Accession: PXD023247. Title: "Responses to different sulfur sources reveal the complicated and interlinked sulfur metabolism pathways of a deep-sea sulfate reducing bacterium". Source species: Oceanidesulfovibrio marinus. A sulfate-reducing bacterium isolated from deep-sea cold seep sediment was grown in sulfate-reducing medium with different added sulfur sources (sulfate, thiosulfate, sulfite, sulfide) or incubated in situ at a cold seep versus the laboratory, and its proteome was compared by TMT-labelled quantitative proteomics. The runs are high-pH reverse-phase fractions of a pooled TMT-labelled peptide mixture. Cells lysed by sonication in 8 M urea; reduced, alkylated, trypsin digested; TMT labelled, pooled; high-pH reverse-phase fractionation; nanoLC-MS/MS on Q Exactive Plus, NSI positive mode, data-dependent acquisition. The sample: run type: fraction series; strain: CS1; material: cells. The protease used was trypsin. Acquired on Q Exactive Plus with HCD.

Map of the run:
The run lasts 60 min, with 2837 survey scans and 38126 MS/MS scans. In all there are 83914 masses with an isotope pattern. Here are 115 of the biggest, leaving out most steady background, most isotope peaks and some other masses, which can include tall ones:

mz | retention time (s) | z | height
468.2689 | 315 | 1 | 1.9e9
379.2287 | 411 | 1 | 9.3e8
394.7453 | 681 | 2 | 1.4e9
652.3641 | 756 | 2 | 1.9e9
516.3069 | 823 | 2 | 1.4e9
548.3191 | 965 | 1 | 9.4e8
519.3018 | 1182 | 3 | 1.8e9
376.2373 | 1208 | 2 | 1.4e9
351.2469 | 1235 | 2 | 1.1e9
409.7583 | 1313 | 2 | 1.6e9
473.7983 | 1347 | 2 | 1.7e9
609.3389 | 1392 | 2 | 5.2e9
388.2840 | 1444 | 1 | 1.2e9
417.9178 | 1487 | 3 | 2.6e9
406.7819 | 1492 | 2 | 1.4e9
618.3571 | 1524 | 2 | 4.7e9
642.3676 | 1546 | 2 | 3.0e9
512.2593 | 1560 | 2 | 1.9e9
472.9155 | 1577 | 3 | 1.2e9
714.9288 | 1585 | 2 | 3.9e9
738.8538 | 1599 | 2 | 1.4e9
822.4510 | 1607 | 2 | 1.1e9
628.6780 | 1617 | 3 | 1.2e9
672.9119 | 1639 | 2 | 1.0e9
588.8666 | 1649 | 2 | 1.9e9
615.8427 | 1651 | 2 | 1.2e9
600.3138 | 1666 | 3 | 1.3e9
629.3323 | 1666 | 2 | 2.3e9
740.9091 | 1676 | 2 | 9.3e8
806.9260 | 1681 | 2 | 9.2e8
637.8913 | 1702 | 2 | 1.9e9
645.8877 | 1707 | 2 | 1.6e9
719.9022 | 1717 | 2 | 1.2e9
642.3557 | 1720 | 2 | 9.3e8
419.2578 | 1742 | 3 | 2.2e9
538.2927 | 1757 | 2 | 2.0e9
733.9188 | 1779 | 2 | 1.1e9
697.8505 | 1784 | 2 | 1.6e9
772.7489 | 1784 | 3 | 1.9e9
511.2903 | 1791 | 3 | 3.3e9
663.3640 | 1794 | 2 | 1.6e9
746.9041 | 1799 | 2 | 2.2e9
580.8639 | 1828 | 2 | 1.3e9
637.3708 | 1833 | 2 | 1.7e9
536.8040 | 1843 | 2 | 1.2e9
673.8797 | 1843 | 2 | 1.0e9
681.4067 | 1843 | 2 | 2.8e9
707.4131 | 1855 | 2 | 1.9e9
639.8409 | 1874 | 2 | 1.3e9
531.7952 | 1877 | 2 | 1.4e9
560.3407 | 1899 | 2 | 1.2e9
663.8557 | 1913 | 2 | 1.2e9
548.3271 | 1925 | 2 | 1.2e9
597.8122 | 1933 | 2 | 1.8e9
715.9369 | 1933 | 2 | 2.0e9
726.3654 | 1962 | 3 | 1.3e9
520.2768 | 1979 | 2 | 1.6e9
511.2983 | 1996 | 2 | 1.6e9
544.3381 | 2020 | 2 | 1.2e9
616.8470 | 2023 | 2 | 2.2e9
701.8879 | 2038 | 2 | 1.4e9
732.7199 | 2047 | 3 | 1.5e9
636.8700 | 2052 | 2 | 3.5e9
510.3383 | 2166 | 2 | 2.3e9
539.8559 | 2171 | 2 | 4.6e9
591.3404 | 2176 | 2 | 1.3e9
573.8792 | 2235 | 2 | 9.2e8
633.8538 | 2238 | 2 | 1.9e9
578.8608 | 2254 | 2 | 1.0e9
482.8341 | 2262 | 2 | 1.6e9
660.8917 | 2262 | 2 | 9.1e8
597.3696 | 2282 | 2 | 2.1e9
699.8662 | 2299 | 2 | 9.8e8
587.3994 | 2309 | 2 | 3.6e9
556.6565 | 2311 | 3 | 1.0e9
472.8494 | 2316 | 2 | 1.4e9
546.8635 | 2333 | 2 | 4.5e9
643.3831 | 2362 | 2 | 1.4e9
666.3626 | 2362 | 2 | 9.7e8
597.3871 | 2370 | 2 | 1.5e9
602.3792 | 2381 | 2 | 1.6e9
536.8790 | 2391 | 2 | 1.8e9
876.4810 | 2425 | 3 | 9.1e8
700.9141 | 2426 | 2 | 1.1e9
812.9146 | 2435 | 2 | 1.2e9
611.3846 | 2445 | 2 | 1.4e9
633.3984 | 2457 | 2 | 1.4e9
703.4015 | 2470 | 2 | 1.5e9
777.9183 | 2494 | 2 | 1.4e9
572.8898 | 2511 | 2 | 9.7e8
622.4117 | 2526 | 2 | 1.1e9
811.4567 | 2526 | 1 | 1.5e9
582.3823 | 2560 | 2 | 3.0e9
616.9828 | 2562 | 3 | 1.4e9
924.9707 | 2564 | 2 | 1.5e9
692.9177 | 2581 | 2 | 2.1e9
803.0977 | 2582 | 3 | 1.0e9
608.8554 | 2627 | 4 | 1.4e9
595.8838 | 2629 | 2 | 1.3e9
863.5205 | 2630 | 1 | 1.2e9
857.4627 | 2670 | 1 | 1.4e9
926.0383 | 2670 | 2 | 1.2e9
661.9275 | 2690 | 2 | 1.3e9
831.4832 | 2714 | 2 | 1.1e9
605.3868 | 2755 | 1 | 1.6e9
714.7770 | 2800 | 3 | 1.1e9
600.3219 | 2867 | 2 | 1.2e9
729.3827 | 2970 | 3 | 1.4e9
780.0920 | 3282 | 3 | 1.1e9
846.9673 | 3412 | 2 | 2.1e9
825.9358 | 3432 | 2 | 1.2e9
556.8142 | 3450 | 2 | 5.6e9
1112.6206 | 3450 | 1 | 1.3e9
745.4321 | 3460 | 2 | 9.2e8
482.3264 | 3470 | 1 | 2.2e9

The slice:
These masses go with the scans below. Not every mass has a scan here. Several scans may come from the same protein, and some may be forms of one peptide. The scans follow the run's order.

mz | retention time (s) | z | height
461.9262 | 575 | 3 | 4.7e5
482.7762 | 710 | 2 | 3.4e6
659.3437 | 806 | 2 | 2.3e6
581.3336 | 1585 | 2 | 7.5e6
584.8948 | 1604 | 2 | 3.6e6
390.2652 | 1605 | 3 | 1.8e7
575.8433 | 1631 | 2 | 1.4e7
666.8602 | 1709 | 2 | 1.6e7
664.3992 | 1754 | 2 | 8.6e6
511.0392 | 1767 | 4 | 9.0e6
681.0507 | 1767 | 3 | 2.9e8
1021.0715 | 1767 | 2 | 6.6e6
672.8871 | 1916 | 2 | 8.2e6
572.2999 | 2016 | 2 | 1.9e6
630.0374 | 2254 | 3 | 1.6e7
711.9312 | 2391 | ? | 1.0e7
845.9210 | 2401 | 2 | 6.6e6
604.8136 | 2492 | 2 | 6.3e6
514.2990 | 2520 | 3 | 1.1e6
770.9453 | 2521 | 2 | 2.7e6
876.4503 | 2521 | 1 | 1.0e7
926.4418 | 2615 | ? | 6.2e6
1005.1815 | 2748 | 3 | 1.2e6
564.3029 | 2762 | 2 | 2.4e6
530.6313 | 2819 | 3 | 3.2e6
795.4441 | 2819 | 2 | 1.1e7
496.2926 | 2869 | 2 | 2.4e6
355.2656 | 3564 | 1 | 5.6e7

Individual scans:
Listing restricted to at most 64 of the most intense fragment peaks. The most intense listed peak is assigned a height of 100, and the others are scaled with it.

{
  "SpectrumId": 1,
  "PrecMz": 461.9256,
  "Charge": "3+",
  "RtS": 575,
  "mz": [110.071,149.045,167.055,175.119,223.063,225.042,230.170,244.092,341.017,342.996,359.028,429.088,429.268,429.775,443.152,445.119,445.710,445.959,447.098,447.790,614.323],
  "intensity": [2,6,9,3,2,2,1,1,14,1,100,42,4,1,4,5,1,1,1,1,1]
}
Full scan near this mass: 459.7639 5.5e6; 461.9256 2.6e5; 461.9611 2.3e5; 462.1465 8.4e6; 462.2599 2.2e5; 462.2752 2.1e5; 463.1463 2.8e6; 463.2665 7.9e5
Fragment assignments: y1 (175.119), whole tag (230.170)
Candidates:
1. [TMT6plex]-NK[TMT6plex]DEYTR (prob. 0.40)
2. anything else (prob. 0.60)
From: SufD family Fe-S cluster assembly protein (DQK91_11755, A0A6P1ZIQ2), if the peptide is right

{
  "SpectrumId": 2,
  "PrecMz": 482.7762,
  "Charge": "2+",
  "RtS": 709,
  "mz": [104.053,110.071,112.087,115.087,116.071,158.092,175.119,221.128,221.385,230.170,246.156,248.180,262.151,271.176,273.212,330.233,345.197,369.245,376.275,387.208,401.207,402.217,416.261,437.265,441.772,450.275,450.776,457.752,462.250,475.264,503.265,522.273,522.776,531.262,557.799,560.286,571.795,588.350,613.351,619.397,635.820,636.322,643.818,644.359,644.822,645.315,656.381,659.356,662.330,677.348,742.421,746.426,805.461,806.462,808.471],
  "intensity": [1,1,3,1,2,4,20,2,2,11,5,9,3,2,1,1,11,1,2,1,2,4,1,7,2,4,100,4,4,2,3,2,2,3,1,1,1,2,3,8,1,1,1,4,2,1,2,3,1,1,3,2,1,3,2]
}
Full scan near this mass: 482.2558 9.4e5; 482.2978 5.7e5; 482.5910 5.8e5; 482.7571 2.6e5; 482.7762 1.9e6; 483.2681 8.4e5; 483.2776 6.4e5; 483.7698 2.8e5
Fragment assignments: y1 (175.119), y6 (588.350), b5 (677.348), y1-NH3 (158.092), y2-NH3 (271.176), b5-CH4SO (613.351), parent-CH4SO++ (450.776), immonium M (104.053), immonium R-NH3 (112.087), whole tag (230.170)
Candidates:
1. [TMT6plex]-M[Oxidation]AAASLR (prob. 0.90)
From: Glycosyltransferase family 4 protein (E8L03_13010, A0ABX6NJD7)

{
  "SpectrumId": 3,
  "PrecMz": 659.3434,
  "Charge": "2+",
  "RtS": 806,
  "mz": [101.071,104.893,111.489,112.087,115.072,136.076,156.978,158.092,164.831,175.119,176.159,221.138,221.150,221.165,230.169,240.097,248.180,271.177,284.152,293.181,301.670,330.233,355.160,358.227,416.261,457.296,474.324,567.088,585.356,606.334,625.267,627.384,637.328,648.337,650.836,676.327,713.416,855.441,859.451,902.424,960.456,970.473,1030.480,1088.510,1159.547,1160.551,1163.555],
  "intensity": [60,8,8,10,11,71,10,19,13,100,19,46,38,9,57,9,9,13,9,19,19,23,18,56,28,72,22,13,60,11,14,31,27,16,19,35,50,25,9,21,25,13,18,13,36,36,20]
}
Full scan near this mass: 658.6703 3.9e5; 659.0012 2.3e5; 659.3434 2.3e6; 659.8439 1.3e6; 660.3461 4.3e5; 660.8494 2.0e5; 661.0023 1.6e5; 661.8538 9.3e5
Fragment assignments: y1 (175.119), y3 (416.261), y8 (960.456), b1 (358.227), b4 (676.327), b6 (902.424), b7 (1030.480), y1-NH3 (158.092), y2-NH3 (271.177), a1 (330.233), a4 (648.337), internal-PEQ (355.160), immonium Q (101.071), immonium R-NH3 (112.087), whole tag (230.169)
Candidates:
1. [TMT6plex]-QGC[Carbamidomethyl]TPEQLR (prob. 0.70)
2. anything else (prob. 0.30)
From: Molybdopterin oxidoreductase (E8L03_02760, A0ABX6NBE6), if the peptide is right

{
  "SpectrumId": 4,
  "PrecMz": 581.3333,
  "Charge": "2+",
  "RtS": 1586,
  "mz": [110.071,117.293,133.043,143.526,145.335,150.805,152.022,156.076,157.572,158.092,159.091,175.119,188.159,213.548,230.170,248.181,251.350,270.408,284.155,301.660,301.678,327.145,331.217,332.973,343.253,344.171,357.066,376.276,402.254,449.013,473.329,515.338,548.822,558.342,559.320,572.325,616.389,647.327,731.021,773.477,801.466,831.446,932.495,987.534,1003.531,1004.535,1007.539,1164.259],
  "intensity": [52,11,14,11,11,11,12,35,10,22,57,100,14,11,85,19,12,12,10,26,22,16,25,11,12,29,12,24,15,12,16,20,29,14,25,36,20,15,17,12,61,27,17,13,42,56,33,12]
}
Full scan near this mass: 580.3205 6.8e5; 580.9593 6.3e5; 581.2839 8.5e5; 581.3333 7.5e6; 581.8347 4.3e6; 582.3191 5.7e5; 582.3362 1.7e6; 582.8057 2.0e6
Fragment assignments: y1 (175.119), y5 (647.327), y7 (831.446), b1 (331.217), b2 (402.254), b3 (515.338), b4 (616.389), b6 (801.466), y1-NH3 (158.092), y2-NH3 (344.171), parent-H2O++ (572.325), immonium W (159.091), whole tag (230.170)
Candidates:
1. [TMT6plex]-TALTGQWR (prob. 0.75)
2. anything else (prob. 0.25)
From: Sigma-54-dependent Fis family transcriptional regulator (E8L03_12210, A0ABX6NNP3), if the peptide is right

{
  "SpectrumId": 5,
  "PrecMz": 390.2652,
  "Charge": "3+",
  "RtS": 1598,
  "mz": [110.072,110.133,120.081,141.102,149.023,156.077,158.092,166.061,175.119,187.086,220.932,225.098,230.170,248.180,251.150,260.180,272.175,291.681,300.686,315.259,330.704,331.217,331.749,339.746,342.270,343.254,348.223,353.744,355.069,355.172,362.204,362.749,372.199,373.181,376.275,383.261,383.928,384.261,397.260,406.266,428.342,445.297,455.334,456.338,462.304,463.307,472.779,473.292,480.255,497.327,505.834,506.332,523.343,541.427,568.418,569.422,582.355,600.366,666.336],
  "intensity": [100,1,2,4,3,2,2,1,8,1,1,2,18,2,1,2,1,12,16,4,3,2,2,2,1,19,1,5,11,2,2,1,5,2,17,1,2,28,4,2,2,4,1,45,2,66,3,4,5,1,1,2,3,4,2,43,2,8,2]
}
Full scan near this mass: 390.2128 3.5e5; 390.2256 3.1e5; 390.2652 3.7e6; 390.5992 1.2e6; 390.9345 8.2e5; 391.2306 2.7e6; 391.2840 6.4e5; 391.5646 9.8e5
Fragment assignments: y1 (175.119), y2 (331.217), b1 (343.254), b2 (456.338), b3 (569.422), y1-NH3 (158.092), y6-H2O++ (348.223), a1 (315.259), a2 (428.342), a3 (541.427), parent-H2O+++ (384.261), whole tag (230.170)
Candidates:
1. [TMT6plex]-LLIATPRR (prob. 0.30)
2. anything else (prob. 0.70)
From: Sigma-54-dependent Fis family transcriptional regulator (E8L03_12210, A0ABX6NNP3), if the peptide is right

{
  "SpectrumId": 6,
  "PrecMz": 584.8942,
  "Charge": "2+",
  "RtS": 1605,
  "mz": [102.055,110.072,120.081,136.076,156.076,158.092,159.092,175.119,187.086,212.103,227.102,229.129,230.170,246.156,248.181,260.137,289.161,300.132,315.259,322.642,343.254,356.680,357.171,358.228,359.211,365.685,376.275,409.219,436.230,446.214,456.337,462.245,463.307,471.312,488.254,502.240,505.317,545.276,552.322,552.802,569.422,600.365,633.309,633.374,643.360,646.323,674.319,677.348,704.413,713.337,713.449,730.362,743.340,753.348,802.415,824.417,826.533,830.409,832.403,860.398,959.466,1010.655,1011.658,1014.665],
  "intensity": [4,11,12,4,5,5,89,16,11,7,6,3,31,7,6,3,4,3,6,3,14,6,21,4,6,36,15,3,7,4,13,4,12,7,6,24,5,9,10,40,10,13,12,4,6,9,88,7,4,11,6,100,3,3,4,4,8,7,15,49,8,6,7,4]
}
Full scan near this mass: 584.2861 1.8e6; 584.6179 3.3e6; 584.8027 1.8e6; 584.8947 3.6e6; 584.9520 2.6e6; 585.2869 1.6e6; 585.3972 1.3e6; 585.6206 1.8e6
Fragment assignments: none
Candidates: unknown

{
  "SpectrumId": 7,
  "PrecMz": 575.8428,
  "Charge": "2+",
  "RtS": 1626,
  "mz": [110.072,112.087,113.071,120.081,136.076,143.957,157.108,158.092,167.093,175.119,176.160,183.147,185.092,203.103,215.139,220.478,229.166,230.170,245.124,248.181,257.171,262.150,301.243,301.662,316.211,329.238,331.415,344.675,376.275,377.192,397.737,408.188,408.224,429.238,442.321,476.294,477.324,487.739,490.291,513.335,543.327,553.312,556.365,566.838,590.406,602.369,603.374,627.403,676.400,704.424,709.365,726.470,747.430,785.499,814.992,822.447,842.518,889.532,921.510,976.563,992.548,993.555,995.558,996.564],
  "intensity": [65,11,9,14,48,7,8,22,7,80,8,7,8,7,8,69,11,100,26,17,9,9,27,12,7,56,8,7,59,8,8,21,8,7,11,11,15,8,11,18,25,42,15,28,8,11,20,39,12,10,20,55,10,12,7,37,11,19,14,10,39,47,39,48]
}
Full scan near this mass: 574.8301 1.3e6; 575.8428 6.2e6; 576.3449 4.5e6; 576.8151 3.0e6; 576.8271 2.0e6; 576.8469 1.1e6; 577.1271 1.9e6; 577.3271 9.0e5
Fragment assignments: y1 (175.119), y2 (262.150), y6 (709.365), y7 (822.447), b1 (329.238), b2 (442.321), b3 (556.365), b4 (627.403), b5 (726.470), b6 (889.532), b7 (976.563), y1-H2O (157.108), y1-NH3 (158.092), y2-NH3 (245.124), y3-NH3 (408.188), a1 (301.243), parent-H2O++ (566.838), immonium R-NH3 (112.087), immonium Y (136.076), whole tag (230.170)
Candidates:
1. [TMT6plex]-VINAVYSR (prob. 0.99)
From: Glycosyltransferase family 4 protein (E8L03_13010, A0ABX6NJD7)

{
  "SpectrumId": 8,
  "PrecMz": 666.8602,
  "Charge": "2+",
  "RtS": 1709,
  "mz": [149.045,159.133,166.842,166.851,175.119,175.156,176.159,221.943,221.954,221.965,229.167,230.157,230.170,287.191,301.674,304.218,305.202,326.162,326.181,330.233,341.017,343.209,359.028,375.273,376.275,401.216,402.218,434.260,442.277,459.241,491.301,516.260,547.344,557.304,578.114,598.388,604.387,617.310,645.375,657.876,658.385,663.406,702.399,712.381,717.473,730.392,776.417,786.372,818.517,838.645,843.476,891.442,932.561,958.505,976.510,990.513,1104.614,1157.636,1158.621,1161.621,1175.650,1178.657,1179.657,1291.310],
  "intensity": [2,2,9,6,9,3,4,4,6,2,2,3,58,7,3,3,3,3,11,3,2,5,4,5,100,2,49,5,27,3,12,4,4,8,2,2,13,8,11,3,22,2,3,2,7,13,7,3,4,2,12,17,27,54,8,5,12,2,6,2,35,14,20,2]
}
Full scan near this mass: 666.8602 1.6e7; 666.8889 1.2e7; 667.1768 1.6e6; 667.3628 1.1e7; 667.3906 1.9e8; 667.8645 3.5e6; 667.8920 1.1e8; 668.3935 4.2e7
Fragment assignments: y1 (175.119), y3 (343.209), y4 (442.277), y5 (557.304), y8 (786.372), b1 (287.191), b2 (434.260), b3 (547.344), b6 (776.417), b7 (891.442), b8 (990.513), y3-NH3 (326.181), whole tag (230.170)
Candidates:
1. [TMT6plex]-GFIGGN[Deamidated]DVPAR (prob. 0.95)
From: SufD family Fe-S cluster assembly protein (DQK91_11755, A0A6P1ZIQ2)

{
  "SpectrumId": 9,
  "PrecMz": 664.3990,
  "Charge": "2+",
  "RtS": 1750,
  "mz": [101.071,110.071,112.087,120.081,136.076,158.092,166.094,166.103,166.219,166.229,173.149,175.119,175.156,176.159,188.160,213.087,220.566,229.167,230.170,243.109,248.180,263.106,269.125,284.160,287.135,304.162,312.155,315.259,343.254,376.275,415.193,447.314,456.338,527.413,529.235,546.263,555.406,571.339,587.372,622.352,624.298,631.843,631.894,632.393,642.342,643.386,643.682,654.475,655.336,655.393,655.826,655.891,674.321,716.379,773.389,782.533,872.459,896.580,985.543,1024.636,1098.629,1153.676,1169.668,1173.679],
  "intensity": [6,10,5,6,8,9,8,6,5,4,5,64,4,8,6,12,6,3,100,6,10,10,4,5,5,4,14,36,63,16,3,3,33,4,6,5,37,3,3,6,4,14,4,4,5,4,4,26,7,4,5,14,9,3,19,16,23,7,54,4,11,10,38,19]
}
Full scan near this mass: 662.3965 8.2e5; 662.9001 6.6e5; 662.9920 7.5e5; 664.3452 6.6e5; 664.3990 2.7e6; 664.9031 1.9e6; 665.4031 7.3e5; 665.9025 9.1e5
Fragment assignments: y1 (175.119), y2 (304.162), y4 (546.263), y5 (674.321), y6 (773.389), y7 (872.459), y8 (985.543), b1 (343.254), b2 (456.338), b3 (555.406), b4 (654.475), b5 (782.533), b6 (896.580), b7 (1024.636), b8 (1153.676), y1-NH3 (158.092), y2-NH3 (287.135), y3-NH3 (415.193), y4-NH3 (529.235), a1 (315.259), a3 (527.413), parent-H2O++ (655.393), parent-NH3++ (655.891), internal-QN (243.109), immonium Q (101.071), immonium R-NH3 (112.087), whole tag (230.170)
Candidates:
1. [TMT6plex]-ILVVQNQER (prob. 0.99)
From: Molybdopterin oxidoreductase (E8L03_02760, A0ABX6NBE6)

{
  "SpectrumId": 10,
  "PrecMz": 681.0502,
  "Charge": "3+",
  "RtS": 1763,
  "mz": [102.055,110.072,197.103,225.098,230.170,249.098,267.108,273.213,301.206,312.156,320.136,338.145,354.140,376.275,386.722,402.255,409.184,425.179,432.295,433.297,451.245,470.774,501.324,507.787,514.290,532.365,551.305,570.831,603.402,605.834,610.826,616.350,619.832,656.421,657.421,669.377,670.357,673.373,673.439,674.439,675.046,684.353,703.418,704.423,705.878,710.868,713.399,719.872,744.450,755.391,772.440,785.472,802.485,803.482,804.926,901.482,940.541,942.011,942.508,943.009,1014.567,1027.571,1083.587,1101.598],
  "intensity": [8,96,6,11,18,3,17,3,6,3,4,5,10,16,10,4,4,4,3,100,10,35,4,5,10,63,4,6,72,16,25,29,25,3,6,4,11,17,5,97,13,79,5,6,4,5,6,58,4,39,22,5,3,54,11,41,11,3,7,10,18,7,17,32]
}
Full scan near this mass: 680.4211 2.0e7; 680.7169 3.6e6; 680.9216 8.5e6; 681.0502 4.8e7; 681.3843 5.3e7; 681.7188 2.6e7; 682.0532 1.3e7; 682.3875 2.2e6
Fragment assignments: y1 (376.275), y2 (433.297), y3 (532.365), y4 (603.402), y5 (674.439), y6 (803.482), y7 (940.541), y7++ (470.774), y8 (1027.571), y8++ (514.290), y9++ (570.831), y12++ (713.399), b1 (301.206), b2 (402.255), b3 (501.324), b4 (616.350), b5 (673.373), b6 (772.440), b7 (901.482), b8 (1014.567), b9 (1101.598), b10++ (619.832), b11++ (684.353), b12++ (719.872), b13++ (755.391), b14++ (804.926), y6-H2O (785.472), b9-H2O (1083.587), b10-H2O++ (610.826), b12-H2O++ (710.868), a1 (273.213), a6 (744.450), parent-H2O+++ (675.046), internal-SH-CO (197.103), internal-SH (225.098), internal-HE-H2O (249.098), internal-HE (267.108), internal-HEA-H2O (320.136), internal-HEA (338.145), internal-SHE (354.140), internal-HEAA (409.184), internal-SHEA (425.179), immonium E (102.055), immonium H (110.072), whole tag (230.170)
Candidates:
1. [TMT6plex]-ATVDGVELSHEAAVGK[TMT6plex] (prob. 0.99)
From: SufD family Fe-S cluster assembly protein (DQK91_11755, A0A6P1ZIQ2)

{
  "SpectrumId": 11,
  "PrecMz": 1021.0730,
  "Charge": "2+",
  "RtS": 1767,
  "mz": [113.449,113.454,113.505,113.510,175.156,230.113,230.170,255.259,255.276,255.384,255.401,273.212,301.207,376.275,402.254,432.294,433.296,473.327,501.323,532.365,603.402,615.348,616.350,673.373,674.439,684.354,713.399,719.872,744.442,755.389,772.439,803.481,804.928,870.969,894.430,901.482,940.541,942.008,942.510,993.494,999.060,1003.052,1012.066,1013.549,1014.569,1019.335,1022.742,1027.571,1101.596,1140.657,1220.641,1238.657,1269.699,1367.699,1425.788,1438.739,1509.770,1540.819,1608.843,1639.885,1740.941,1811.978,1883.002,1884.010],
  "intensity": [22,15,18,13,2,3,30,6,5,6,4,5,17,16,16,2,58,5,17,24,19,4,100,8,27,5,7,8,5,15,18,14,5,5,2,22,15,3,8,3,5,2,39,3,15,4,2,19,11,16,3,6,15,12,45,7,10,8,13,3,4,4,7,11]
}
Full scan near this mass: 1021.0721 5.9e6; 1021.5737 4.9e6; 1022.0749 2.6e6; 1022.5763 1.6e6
The same neutral mass as scan 10, in a different charge state and at about the same time. The peaks in common include scan 10's y2, y3, y4, y5, y6, y7, y8 and y12++.
Fragment assignments: y1 (376.275), y2 (433.296), y3 (532.365), y4 (603.402), y5 (674.439), y6 (803.481), y7 (940.541), y8 (1027.571), y9 (1140.657), y10 (1269.699), y12 (1425.788), y12++ (713.399), y13 (1540.819), y14 (1639.885), y15 (1740.941), y15++ (870.969), b1 (301.207), b2 (402.254), b3 (501.323), b4 (616.350), b5 (673.373), b6 (772.439), b7 (901.482), b8 (1014.569), b9 (1101.596), b10 (1238.657), b11 (1367.699), b11++ (684.354), b12 (1438.739), b12++ (719.872), b13 (1509.770), b13++ (755.389), b14 (1608.843), b14++ (804.928), b10-H2O (1220.641), a1 (273.212), a3 (473.327), a6 (744.442), parent-H2O++ (1012.066), whole tag (230.170)
Candidates:
1. [TMT6plex]-ATVDGVELSHEAAVGK[TMT6plex] (prob. 0.99)
From: SufD family Fe-S cluster assembly protein (DQK91_11755, A0A6P1ZIQ2)

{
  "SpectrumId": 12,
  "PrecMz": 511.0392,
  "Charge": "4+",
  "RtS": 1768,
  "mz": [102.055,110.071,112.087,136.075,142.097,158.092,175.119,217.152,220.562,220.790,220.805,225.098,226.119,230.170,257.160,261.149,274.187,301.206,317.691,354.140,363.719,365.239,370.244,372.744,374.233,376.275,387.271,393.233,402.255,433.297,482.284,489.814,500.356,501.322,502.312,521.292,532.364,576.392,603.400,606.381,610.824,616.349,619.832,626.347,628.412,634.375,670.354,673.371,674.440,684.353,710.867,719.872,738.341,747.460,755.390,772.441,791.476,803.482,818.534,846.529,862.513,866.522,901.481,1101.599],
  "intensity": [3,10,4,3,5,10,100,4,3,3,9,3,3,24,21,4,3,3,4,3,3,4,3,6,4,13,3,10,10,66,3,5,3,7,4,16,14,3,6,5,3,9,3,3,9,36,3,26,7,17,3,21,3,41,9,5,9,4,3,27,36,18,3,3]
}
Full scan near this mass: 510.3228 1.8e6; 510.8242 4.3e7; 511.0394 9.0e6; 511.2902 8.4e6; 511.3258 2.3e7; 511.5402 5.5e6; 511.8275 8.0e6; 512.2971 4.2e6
Same neutral mass as scan 10, at another charge and at about the same time. Recurring here: scan 10's b12++, b13++, y1, y2, y3, y4, y5 and y6.
Fragment assignments: y1 (376.275), y2 (433.297), y2++ (217.152), y3 (532.364), y4 (603.400), y5 (674.440), y6 (803.482), b1 (301.206), b2 (402.255), b3 (501.322), b4 (616.349), b5 (673.371), b6 (772.441), b7 (901.481), b9 (1101.599), b10++ (619.832), b11++ (684.353), b12++ (719.872), b13++ (755.390), y10-H2O++ (626.347), b10-H2O++ (610.824), b12-H2O++ (710.867), internal-SHE (354.140), immonium E (102.055), immonium H (110.071), whole tag (230.170)
Candidates:
1. [TMT6plex]-ATVDGVELSHEAAVGK[TMT6plex] (prob. 0.99)
From: SufD family Fe-S cluster assembly protein (DQK91_11755, A0A6P1ZIQ2)

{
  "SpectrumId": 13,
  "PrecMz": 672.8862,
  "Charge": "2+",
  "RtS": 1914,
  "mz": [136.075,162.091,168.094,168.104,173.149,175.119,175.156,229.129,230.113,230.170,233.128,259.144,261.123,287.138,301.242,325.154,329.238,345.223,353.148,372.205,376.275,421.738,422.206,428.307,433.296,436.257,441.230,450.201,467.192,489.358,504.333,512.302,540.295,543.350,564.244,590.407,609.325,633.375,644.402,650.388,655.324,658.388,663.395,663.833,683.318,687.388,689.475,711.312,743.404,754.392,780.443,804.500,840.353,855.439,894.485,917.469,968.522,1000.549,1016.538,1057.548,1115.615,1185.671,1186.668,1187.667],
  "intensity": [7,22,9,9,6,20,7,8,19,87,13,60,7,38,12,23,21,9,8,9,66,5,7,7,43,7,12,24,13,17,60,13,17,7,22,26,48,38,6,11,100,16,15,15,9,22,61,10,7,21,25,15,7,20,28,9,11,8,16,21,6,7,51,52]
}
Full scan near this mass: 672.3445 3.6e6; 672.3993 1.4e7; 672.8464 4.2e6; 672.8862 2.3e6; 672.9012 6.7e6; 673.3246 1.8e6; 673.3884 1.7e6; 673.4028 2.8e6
Fragment assignments: y1 (175.119), y3 (345.223), y6 (658.388), y9 (917.469), y10 (1016.538), b1 (329.238), b2 (428.307), b5 (687.388), b8 (1000.549), y2-NH3 (229.129), a1 (301.242), whole tag (230.170)
Candidates:
1. [TMT6plex]-VVSGDLAEVAR (prob. 0.90)
From: DUF2239 family protein (E8L03_08540, A0ABX6NGY8)

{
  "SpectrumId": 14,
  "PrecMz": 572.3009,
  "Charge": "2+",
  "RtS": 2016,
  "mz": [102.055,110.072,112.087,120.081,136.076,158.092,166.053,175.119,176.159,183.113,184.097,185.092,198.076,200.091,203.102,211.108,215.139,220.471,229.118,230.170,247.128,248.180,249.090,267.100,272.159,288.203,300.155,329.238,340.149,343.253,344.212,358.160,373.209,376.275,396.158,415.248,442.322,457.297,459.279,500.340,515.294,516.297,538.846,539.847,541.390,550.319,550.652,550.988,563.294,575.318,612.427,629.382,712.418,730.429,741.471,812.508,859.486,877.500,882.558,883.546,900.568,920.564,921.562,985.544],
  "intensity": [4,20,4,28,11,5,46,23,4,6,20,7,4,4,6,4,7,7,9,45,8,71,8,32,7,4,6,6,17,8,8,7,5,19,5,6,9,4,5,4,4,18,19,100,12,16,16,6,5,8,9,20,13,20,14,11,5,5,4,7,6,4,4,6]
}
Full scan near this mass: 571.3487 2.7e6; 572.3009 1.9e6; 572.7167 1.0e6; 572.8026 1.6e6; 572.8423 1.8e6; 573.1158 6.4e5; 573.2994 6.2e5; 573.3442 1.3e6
Fragment assignments: y1 (166.053), y2 (267.100), b1 (344.212), b2 (415.248), b3 (516.297), b4 (629.382), b5 (730.429), b6 (877.500), y1-CH4SO (102.055), y2-CH4SO (203.102), y2-H2O (249.090), y3-H2O (396.158), b5-H2O (712.418), b6-H2O (859.486), parent-H2O++ (563.294), immonium F (120.081), whole tag (230.170)
Candidates:
1. [TMT6plex]-NATLTFTM[Oxidation] (prob. 0.99)
From: SufD family Fe-S cluster assembly protein (DQK91_11755, A0A6P1ZIQ2)

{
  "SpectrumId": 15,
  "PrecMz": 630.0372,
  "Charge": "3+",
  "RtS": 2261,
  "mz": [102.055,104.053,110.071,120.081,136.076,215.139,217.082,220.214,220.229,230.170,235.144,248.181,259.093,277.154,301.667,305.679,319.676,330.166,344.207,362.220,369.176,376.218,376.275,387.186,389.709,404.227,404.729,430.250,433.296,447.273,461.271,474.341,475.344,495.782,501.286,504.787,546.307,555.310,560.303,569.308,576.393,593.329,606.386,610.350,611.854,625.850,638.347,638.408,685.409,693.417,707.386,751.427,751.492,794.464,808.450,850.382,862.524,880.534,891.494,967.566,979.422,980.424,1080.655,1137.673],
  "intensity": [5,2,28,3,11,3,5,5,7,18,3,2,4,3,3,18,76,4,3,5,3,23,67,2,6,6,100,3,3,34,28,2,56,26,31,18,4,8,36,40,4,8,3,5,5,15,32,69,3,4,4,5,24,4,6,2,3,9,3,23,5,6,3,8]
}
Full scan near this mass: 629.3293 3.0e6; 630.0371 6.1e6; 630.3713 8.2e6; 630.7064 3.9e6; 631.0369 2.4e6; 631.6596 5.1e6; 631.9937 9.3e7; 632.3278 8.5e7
Fragment assignments: y1 (376.275), y2 (475.344), y3 (638.408), y4 (751.492), y5 (880.534), y6 (967.566), y7 (1080.655), y8 (1137.673), b2 (430.250), b3 (501.286), b4 (638.347), b4++ (319.676), b5 (751.427), b5++ (376.218), b6 (808.450), b6++ (404.729), b7++ (461.271), b8++ (504.787), b9++ (569.308), b10++ (625.850), b11++ (707.386), y5-H2O (862.524), y10-H2O++ (685.409), b8-H2O++ (495.782), b9-H2O++ (560.303), a4 (610.350), internal-SE (217.082), internal-IY (277.154), internal-ISE (330.166), internal-GISE (387.186), immonium E (102.055), immonium H (110.071), immonium Y (136.076), whole tag (230.170)
Candidates:
1. [TMT6plex]-EAAHLGISEIYVK[TMT6plex] (prob. 0.99)
From: SufD family Fe-S cluster assembly protein (DQK91_11755, A0A6P1ZIQ2)
Apparently also in the isolation window: [TMT6plex]-NM[Oxidation]TEEEITSMVK[TMT6plex] [z=3] - y3 (606.386), y4 (693.417), y5 (794.464), b5 (850.382), b6 (979.422)

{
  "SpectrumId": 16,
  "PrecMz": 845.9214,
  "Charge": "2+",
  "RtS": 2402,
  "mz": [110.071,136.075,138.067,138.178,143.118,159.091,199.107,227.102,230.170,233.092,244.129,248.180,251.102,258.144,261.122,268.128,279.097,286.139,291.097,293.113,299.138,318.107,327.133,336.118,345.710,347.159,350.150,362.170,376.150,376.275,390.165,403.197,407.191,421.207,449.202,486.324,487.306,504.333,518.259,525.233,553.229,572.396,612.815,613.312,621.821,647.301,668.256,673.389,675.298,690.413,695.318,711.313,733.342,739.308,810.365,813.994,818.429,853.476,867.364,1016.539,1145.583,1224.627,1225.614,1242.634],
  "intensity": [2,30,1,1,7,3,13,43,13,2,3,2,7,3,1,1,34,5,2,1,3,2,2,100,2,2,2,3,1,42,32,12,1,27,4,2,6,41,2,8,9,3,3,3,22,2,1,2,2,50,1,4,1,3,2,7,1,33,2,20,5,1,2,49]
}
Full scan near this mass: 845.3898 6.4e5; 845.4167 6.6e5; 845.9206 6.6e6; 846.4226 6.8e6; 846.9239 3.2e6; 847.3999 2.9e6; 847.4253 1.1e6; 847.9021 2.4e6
Fragment assignments: y1 (376.275), y2 (504.333), y3 (690.413), y4 (853.476), y5 (1016.539), y6 (1145.583), y7 (1242.634), y7++ (621.821), b2 (279.097), b3 (336.118), b4 (449.202), b6 (675.298), y2-H2O (486.324), y2-NH3 (487.306), y3-NH3 (673.389), y7-H2O (1224.627), y7-NH3 (1225.614), y7-H2O++ (612.815), y7-NH3++ (613.312), b3-H2O (318.107), a2 (251.102), a4 (421.207), a6 (647.301), internal-PE-CO (199.107), internal-PE (227.102), internal-DGL (286.139), internal-EY (293.113), internal-YY-CO (299.138), internal-YY (327.133), internal-YW (350.150), internal-PEY (390.165), internal-PEYY (553.229), internal-PEYYW (739.308), internal-PEYYWQ (867.364), immonium Y (136.075), immonium W (159.091), whole tag (230.170)
Candidates:
1. YDGLPEYYWQK[TMT6plex] (prob. 0.99)
From: SufD family Fe-S cluster assembly protein (DQK91_11755, A0A6P1ZIQ2)

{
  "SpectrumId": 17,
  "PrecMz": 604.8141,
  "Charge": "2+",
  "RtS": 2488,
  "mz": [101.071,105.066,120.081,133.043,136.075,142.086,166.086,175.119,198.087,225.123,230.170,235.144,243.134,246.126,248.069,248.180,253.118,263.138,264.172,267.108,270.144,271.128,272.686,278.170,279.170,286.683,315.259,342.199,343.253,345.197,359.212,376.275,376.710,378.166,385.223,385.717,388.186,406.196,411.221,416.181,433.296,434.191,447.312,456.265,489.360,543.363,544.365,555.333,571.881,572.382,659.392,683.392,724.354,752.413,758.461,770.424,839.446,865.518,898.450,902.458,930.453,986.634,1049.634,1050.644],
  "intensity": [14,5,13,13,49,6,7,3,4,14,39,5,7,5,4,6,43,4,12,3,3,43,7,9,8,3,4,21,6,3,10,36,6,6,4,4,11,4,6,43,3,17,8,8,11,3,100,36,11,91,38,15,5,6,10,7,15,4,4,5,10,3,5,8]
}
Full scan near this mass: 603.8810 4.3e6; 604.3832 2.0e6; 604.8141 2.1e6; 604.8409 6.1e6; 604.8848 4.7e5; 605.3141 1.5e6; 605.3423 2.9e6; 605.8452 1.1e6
Fragment assignments: y1 (166.086), y2 (279.170), b1 (359.212), b2 (456.265), b3 (555.333), b4 (683.392), b5 (770.424), b6 (930.453), b5-H2O (752.413), a6 (902.458), immonium Q (101.071), immonium F (120.081), immonium C(cam) (133.043), whole tag (230.170)
Candidates:
1. [TMT6plex]-EPVQSC[Carbamidomethyl]LF (prob. 0.90)
From: SufD family Fe-S cluster assembly protein (DQK91_11755, A0A6P1ZIQ2)

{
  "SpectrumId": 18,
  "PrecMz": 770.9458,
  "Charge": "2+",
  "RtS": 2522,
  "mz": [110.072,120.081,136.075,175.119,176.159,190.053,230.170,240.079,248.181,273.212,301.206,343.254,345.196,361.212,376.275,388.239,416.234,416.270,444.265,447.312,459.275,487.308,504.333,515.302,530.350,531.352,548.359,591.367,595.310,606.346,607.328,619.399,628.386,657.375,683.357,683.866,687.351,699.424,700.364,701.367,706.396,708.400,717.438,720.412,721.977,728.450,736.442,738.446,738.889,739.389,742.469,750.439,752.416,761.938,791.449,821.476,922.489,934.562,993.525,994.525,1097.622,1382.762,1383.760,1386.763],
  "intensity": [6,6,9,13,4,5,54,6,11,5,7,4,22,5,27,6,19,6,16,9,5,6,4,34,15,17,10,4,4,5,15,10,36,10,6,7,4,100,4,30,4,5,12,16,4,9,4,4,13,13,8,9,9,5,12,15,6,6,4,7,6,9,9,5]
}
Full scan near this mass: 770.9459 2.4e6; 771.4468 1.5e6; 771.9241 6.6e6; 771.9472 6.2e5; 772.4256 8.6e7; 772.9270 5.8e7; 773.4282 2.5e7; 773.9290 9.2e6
Fragment assignments: y1 (376.275), y2 (447.312), y3 (548.359), y4 (619.399), y5 (750.439), y6 (821.476), y7 (934.562), y8 (1097.622), b1 (345.196), b2 (444.265), b3 (607.328), b4 (720.412), b5 (791.449), b6 (922.489), b7 (993.525), y3-H2O (530.350), a2 (416.270), parent-H2O++ (761.938), immonium Y (136.075), whole tag (230.170)
Candidates:
1. [TMT6plex]-DVYLAMATAK[TMT6plex] (prob. 0.99)
From: Molybdopterin oxidoreductase (E8L03_02760, A0ABX6NBE6)

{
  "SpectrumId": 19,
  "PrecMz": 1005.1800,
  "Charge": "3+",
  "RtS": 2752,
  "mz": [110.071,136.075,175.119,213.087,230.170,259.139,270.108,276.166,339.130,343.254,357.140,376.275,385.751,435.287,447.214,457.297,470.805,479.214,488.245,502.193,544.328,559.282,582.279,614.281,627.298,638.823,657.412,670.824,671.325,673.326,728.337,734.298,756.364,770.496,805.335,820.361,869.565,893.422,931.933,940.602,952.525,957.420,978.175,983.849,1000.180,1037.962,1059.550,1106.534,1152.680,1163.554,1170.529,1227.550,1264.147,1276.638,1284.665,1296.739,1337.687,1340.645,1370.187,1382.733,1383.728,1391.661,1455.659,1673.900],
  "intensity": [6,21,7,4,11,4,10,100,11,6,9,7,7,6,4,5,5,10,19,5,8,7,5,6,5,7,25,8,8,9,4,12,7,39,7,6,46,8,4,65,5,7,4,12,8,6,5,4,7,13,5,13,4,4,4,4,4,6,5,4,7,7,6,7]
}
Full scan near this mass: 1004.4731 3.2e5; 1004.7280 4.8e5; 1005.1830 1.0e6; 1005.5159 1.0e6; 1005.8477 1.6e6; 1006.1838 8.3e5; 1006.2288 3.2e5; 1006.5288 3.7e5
Fragment assignments: y1 (175.119), y2 (276.166), y4 (488.245), y5 (559.282), y6 (673.326), y7 (820.361), y8 (957.420), y8++ (479.214), y11 (1170.529), y12 (1227.550), y12++ (614.281), y13 (1340.645), y13++ (670.824), y14 (1455.659), y14++ (728.337), b1 (343.254), b2 (457.297), b3 (544.328), b4 (657.412), b5 (770.496), b6 (869.565), b7 (940.602), b9 (1152.680), b11 (1296.739), b14 (1673.900), y2-NH3 (259.139), y7-CH4SO (756.364), y8-CH4SO (893.422), y8-CH4SO++ (447.214), y11-CH4SO (1106.534), y12-CH4SO (1163.554), y12-CH4SO++ (582.279), y13-CH4SO (1276.638), y13-CH4SO++ (638.823), y14-CH4SO (1391.661), parent-CH4SO+++ (983.849), internal-PD (213.087), internal-PDG (270.108), internal-PDGS (357.140), immonium H (110.071), immonium Y (136.075), whole tag (230.170), y13++ isotope (671.325)
Candidates:
1. [TMT6plex]-LNSIIVAPDGSYVDIGGGVHM[Oxidation]NAPDTR (prob. 0.99)
From: SufD family Fe-S cluster assembly protein (DQK91_11755, A0A6P1ZIQ2)

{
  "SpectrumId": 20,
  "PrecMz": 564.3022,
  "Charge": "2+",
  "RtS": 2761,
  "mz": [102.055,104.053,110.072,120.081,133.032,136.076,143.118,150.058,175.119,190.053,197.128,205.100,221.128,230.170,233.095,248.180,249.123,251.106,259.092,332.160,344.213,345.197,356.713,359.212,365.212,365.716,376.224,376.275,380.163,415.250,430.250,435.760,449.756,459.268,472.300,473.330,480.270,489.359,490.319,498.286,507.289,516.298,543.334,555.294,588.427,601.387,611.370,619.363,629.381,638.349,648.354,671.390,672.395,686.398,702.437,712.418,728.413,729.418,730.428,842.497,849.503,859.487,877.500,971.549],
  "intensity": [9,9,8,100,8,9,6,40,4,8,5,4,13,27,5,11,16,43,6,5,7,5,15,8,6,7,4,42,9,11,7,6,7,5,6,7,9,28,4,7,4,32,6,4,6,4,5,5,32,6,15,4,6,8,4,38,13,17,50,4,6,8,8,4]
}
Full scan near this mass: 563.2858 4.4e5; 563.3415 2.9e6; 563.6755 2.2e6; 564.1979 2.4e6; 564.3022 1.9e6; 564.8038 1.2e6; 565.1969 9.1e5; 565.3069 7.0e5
Relative to scan 14, the neutral mass is about 16.00 Da lighter. Shared peaks include scan 14's b1, b2, b3, b4, b5 and b6. Shifted by that mass: scan 14's y1 to 150.058, y2 to 251.106.
Fragment assignments: y1 (150.058), y2 (251.106), b1 (344.213), b2 (415.250), b3 (516.298), b4 (629.381), b5 (730.428), b6 (877.500), y2-H2O (233.095), y3-H2O (380.163), b3-H2O (498.286), b4-H2O (611.370), b5-H2O (712.418), b6-H2O (859.487), a4 (601.387), a5 (702.437), a6 (849.503), parent-H2O++ (555.294), internal-TF-CO (221.128), internal-TF (249.123), immonium M (104.053), immonium F (120.081), whole tag (230.170)
Candidates:
1. [TMT6plex]-NATLTFTM (prob. 0.99)
From: SufD family Fe-S cluster assembly protein (DQK91_11755, A0A6P1ZIQ2)

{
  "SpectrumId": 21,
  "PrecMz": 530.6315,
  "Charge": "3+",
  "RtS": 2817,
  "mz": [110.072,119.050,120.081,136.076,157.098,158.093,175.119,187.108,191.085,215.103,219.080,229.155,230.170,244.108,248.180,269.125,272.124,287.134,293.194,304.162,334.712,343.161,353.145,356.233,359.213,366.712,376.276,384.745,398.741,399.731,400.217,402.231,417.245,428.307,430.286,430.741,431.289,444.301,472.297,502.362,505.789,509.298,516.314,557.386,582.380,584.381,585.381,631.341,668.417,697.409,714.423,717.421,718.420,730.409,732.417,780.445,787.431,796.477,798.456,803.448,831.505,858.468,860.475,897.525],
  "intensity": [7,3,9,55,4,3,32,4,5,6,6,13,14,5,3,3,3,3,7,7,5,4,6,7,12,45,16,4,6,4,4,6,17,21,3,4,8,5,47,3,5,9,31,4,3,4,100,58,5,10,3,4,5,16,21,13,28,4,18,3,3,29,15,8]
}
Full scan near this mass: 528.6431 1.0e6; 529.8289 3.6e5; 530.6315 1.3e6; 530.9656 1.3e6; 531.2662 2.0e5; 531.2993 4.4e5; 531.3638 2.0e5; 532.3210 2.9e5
Fragment assignments: y1 (175.119), y2 (304.162), y3 (417.245), y4 (516.314), y5 (631.341), y6 (730.409), y7 (787.431), y8 (858.468), b1 (359.213), b2 (472.297), b3 (585.381), b4 (732.417), b5 (803.448), b6 (860.475), y1-NH3 (158.093), y2-NH3 (287.134), y3-NH3 (400.217), b4-CH4SO (668.417), b6-CH4SO (796.477), a2 (444.301), a3 (557.386), parent-CH4SO+++ (509.298), internal-GV (157.098), internal-VD-CO (187.108), internal-M[Oxidation]A-CO (191.085), internal-VD (215.103), internal-M[Oxidation]A (219.080), internal-GVD (272.124), internal-AGVD (343.161), whole tag (230.170)
Candidates:
1. [TMT6plex]-ELLM[Oxidation]AGVDVLER (prob. 0.99)
From: SufD family Fe-S cluster assembly protein (DQK91_11755, A0A6P1ZIQ2)

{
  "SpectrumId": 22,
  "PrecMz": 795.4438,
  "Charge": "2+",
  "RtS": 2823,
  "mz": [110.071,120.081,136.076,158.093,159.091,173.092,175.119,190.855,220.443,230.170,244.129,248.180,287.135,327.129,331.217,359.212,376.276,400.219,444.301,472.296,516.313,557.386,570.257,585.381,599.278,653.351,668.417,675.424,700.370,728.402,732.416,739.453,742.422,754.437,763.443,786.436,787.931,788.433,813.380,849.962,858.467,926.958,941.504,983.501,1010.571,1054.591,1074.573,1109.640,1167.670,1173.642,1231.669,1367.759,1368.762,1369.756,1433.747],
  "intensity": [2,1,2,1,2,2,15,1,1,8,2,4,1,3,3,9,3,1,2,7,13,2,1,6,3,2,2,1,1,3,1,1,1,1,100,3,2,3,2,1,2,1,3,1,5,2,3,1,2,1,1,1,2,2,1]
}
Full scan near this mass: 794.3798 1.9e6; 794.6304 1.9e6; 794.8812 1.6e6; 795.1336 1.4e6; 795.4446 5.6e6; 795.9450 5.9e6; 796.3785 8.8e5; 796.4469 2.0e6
Same neutral mass as scan 21, in a different charge state and at about the same time. Shared peaks include scan 21's b1, b2, b3, b4, y1, y4 and y8.
Fragment assignments: y1 (175.119), y4 (516.313), y8 (858.467), y11 (1231.669), b1 (359.212), b2 (472.296), b3 (585.381), b4 (732.416), b8 (1074.573), b9 (1173.642), y1-NH3 (158.093), y2-NH3 (287.135), y3-NH3 (400.219), y9-CH4SO (941.504), y10-CH4SO (1054.591), y11-CH4SO (1167.670), b4-CH4SO (668.417), b5-CH4SO (739.453), b8-CH4SO (1010.571), b9-CH4SO (1109.640), a1 (331.217), a2 (444.301), a3 (557.386), parent-CH4SO++ (763.443), parent-H2O++ (786.436), whole tag (230.170)
Candidates:
1. [TMT6plex]-ELLM[Oxidation]AGVDVLER (prob. 0.99)
From: SufD family Fe-S cluster assembly protein (DQK91_11755, A0A6P1ZIQ2)

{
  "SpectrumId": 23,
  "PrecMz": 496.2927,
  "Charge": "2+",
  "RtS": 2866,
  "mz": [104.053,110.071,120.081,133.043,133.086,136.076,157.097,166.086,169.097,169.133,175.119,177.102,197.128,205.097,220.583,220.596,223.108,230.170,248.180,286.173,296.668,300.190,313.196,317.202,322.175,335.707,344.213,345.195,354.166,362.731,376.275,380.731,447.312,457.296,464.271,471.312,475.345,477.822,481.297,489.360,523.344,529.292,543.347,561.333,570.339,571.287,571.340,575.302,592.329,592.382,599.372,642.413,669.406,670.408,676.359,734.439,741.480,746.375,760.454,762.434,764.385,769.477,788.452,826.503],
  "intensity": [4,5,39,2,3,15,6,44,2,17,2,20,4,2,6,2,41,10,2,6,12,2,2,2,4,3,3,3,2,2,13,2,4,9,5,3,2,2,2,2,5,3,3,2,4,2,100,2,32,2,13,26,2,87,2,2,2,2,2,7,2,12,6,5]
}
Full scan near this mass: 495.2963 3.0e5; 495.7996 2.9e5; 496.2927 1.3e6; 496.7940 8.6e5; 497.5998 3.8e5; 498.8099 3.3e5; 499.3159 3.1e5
Fragment assignments: y1 (166.086), y2 (223.108), y3 (322.175), b2 (344.213), b3 (457.296), b4 (571.340), b5 (670.408), b6 (769.477), b7 (826.503), y2-H2O (205.097), a4 (543.347), a5 (642.413), a6 (741.480), internal-VG (157.097), immonium F (120.081), whole tag (230.170)
Candidates:
1. [TMT6plex]-GGLNVVGF (prob. 0.99)
From: Glycosyltransferase family 4 protein (E8L03_13010, A0ABX6NJD7)

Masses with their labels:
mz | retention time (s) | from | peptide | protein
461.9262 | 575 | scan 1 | [TMT6plex]-NK[TMT6plex]DEYTR (only a guess) | SufD family Fe-S cluster assembly protein (A0A6P1ZIQ2), if the peptide is right
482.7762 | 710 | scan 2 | [TMT6plex]-M[Oxidation]AAASLR | Glycosyltransferase family 4 protein (A0ABX6NJD7)
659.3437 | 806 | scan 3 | [TMT6plex]-QGC[Carbamidomethyl]TPEQLR (uncertain) | Molybdopterin oxidoreductase (A0ABX6NBE6), if the peptide is right
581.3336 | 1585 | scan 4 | [TMT6plex]-TALTGQWR (uncertain) | Sigma-54-dependent Fis family transcriptional regulator (A0ABX6NNP3), if the peptide is right
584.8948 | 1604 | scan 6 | no label | -
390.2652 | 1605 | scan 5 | [TMT6plex]-LLIATPRR (only a guess) | Sigma-54-dependent Fis family transcriptional regulator (A0ABX6NNP3), if the peptide is right
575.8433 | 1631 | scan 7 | [TMT6plex]-VINAVYSR | Glycosyltransferase family 4 protein (A0ABX6NJD7)
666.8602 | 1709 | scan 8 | [TMT6plex]-GFIGGN[Deamidated]DVPAR | SufD family Fe-S cluster assembly protein (A0A6P1ZIQ2)
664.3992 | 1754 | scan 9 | [TMT6plex]-ILVVQNQER | Molybdopterin oxidoreductase (A0ABX6NBE6)
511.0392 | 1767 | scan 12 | [TMT6plex]-ATVDGVELSHEAAVGK[TMT6plex] | SufD family Fe-S cluster assembly protein (A0A6P1ZIQ2)
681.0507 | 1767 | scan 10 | [TMT6plex]-ATVDGVELSHEAAVGK[TMT6plex] | SufD family Fe-S cluster assembly protein (A0A6P1ZIQ2)
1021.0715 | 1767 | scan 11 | [TMT6plex]-ATVDGVELSHEAAVGK[TMT6plex] | SufD family Fe-S cluster assembly protein (A0A6P1ZIQ2)
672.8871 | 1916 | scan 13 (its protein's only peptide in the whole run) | [TMT6plex]-VVSGDLAEVAR | DUF2239 family protein (A0ABX6NGY8) (rests on one peptide)
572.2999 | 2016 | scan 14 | [TMT6plex]-NATLTFTM[Oxidation] | SufD family Fe-S cluster assembly protein (A0A6P1ZIQ2)
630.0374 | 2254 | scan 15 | [TMT6plex]-EAAHLGISEIYVK[TMT6plex] | SufD family Fe-S cluster assembly protein (A0A6P1ZIQ2)
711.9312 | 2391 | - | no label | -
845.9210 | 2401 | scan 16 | YDGLPEYYWQK[TMT6plex] | SufD family Fe-S cluster assembly protein (A0A6P1ZIQ2)
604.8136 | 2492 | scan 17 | [TMT6plex]-EPVQSC[Carbamidomethyl]LF | SufD family Fe-S cluster assembly protein (A0A6P1ZIQ2)
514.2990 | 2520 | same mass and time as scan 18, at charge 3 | [TMT6plex]-DVYLAMATAK[TMT6plex] | Molybdopterin oxidoreductase (A0ABX6NBE6)
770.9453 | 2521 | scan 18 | [TMT6plex]-DVYLAMATAK[TMT6plex] | Molybdopterin oxidoreductase (A0ABX6NBE6)
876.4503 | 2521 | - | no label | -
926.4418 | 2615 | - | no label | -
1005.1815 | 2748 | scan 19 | [TMT6plex]-LNSIIVAPDGSYVDIGGGVHM[Oxidation]NAPDTR | SufD family Fe-S cluster assembly protein (A0A6P1ZIQ2)
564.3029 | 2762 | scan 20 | [TMT6plex]-NATLTFTM | SufD family Fe-S cluster assembly protein (A0A6P1ZIQ2)
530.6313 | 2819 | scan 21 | [TMT6plex]-ELLM[Oxidation]AGVDVLER | SufD family Fe-S cluster assembly protein (A0A6P1ZIQ2)
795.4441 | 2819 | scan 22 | [TMT6plex]-ELLM[Oxidation]AGVDVLER | SufD family Fe-S cluster assembly protein (A0A6P1ZIQ2)
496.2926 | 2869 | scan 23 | [TMT6plex]-GGLNVVGF | Glycosyltransferase family 4 protein (A0ABX6NJD7)
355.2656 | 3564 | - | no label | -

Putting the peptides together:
- Scans 2, 7 and 23: 3 peptides of Glycosyltransferase family 4 protein (E8L03_13010, A0ABX6NJD7). These scans cover residues 225-232, 245-251 and 451-458 of its 590 residues.
- Scans 8, 10, 11, 12, 14, 15, 16, 17, 19, 20, 21 and 22: 8 peptides of SufD family Fe-S cluster assembly protein (DQK91_11755, A0A6P1ZIQ2). These scans cover residues 35-46, 81-91, 123-130, 166-178, 180-187, 241-267, 285-295 and 318-333 of its 388 residues. Scan 1 may belong here too.
- Scans 9 and 18: 2 peptides of Molybdopterin oxidoreductase (E8L03_02760, A0ABX6NBE6). These scans cover residues 218-227 and 658-666 of its 901 residues. Scan 3 may belong here too.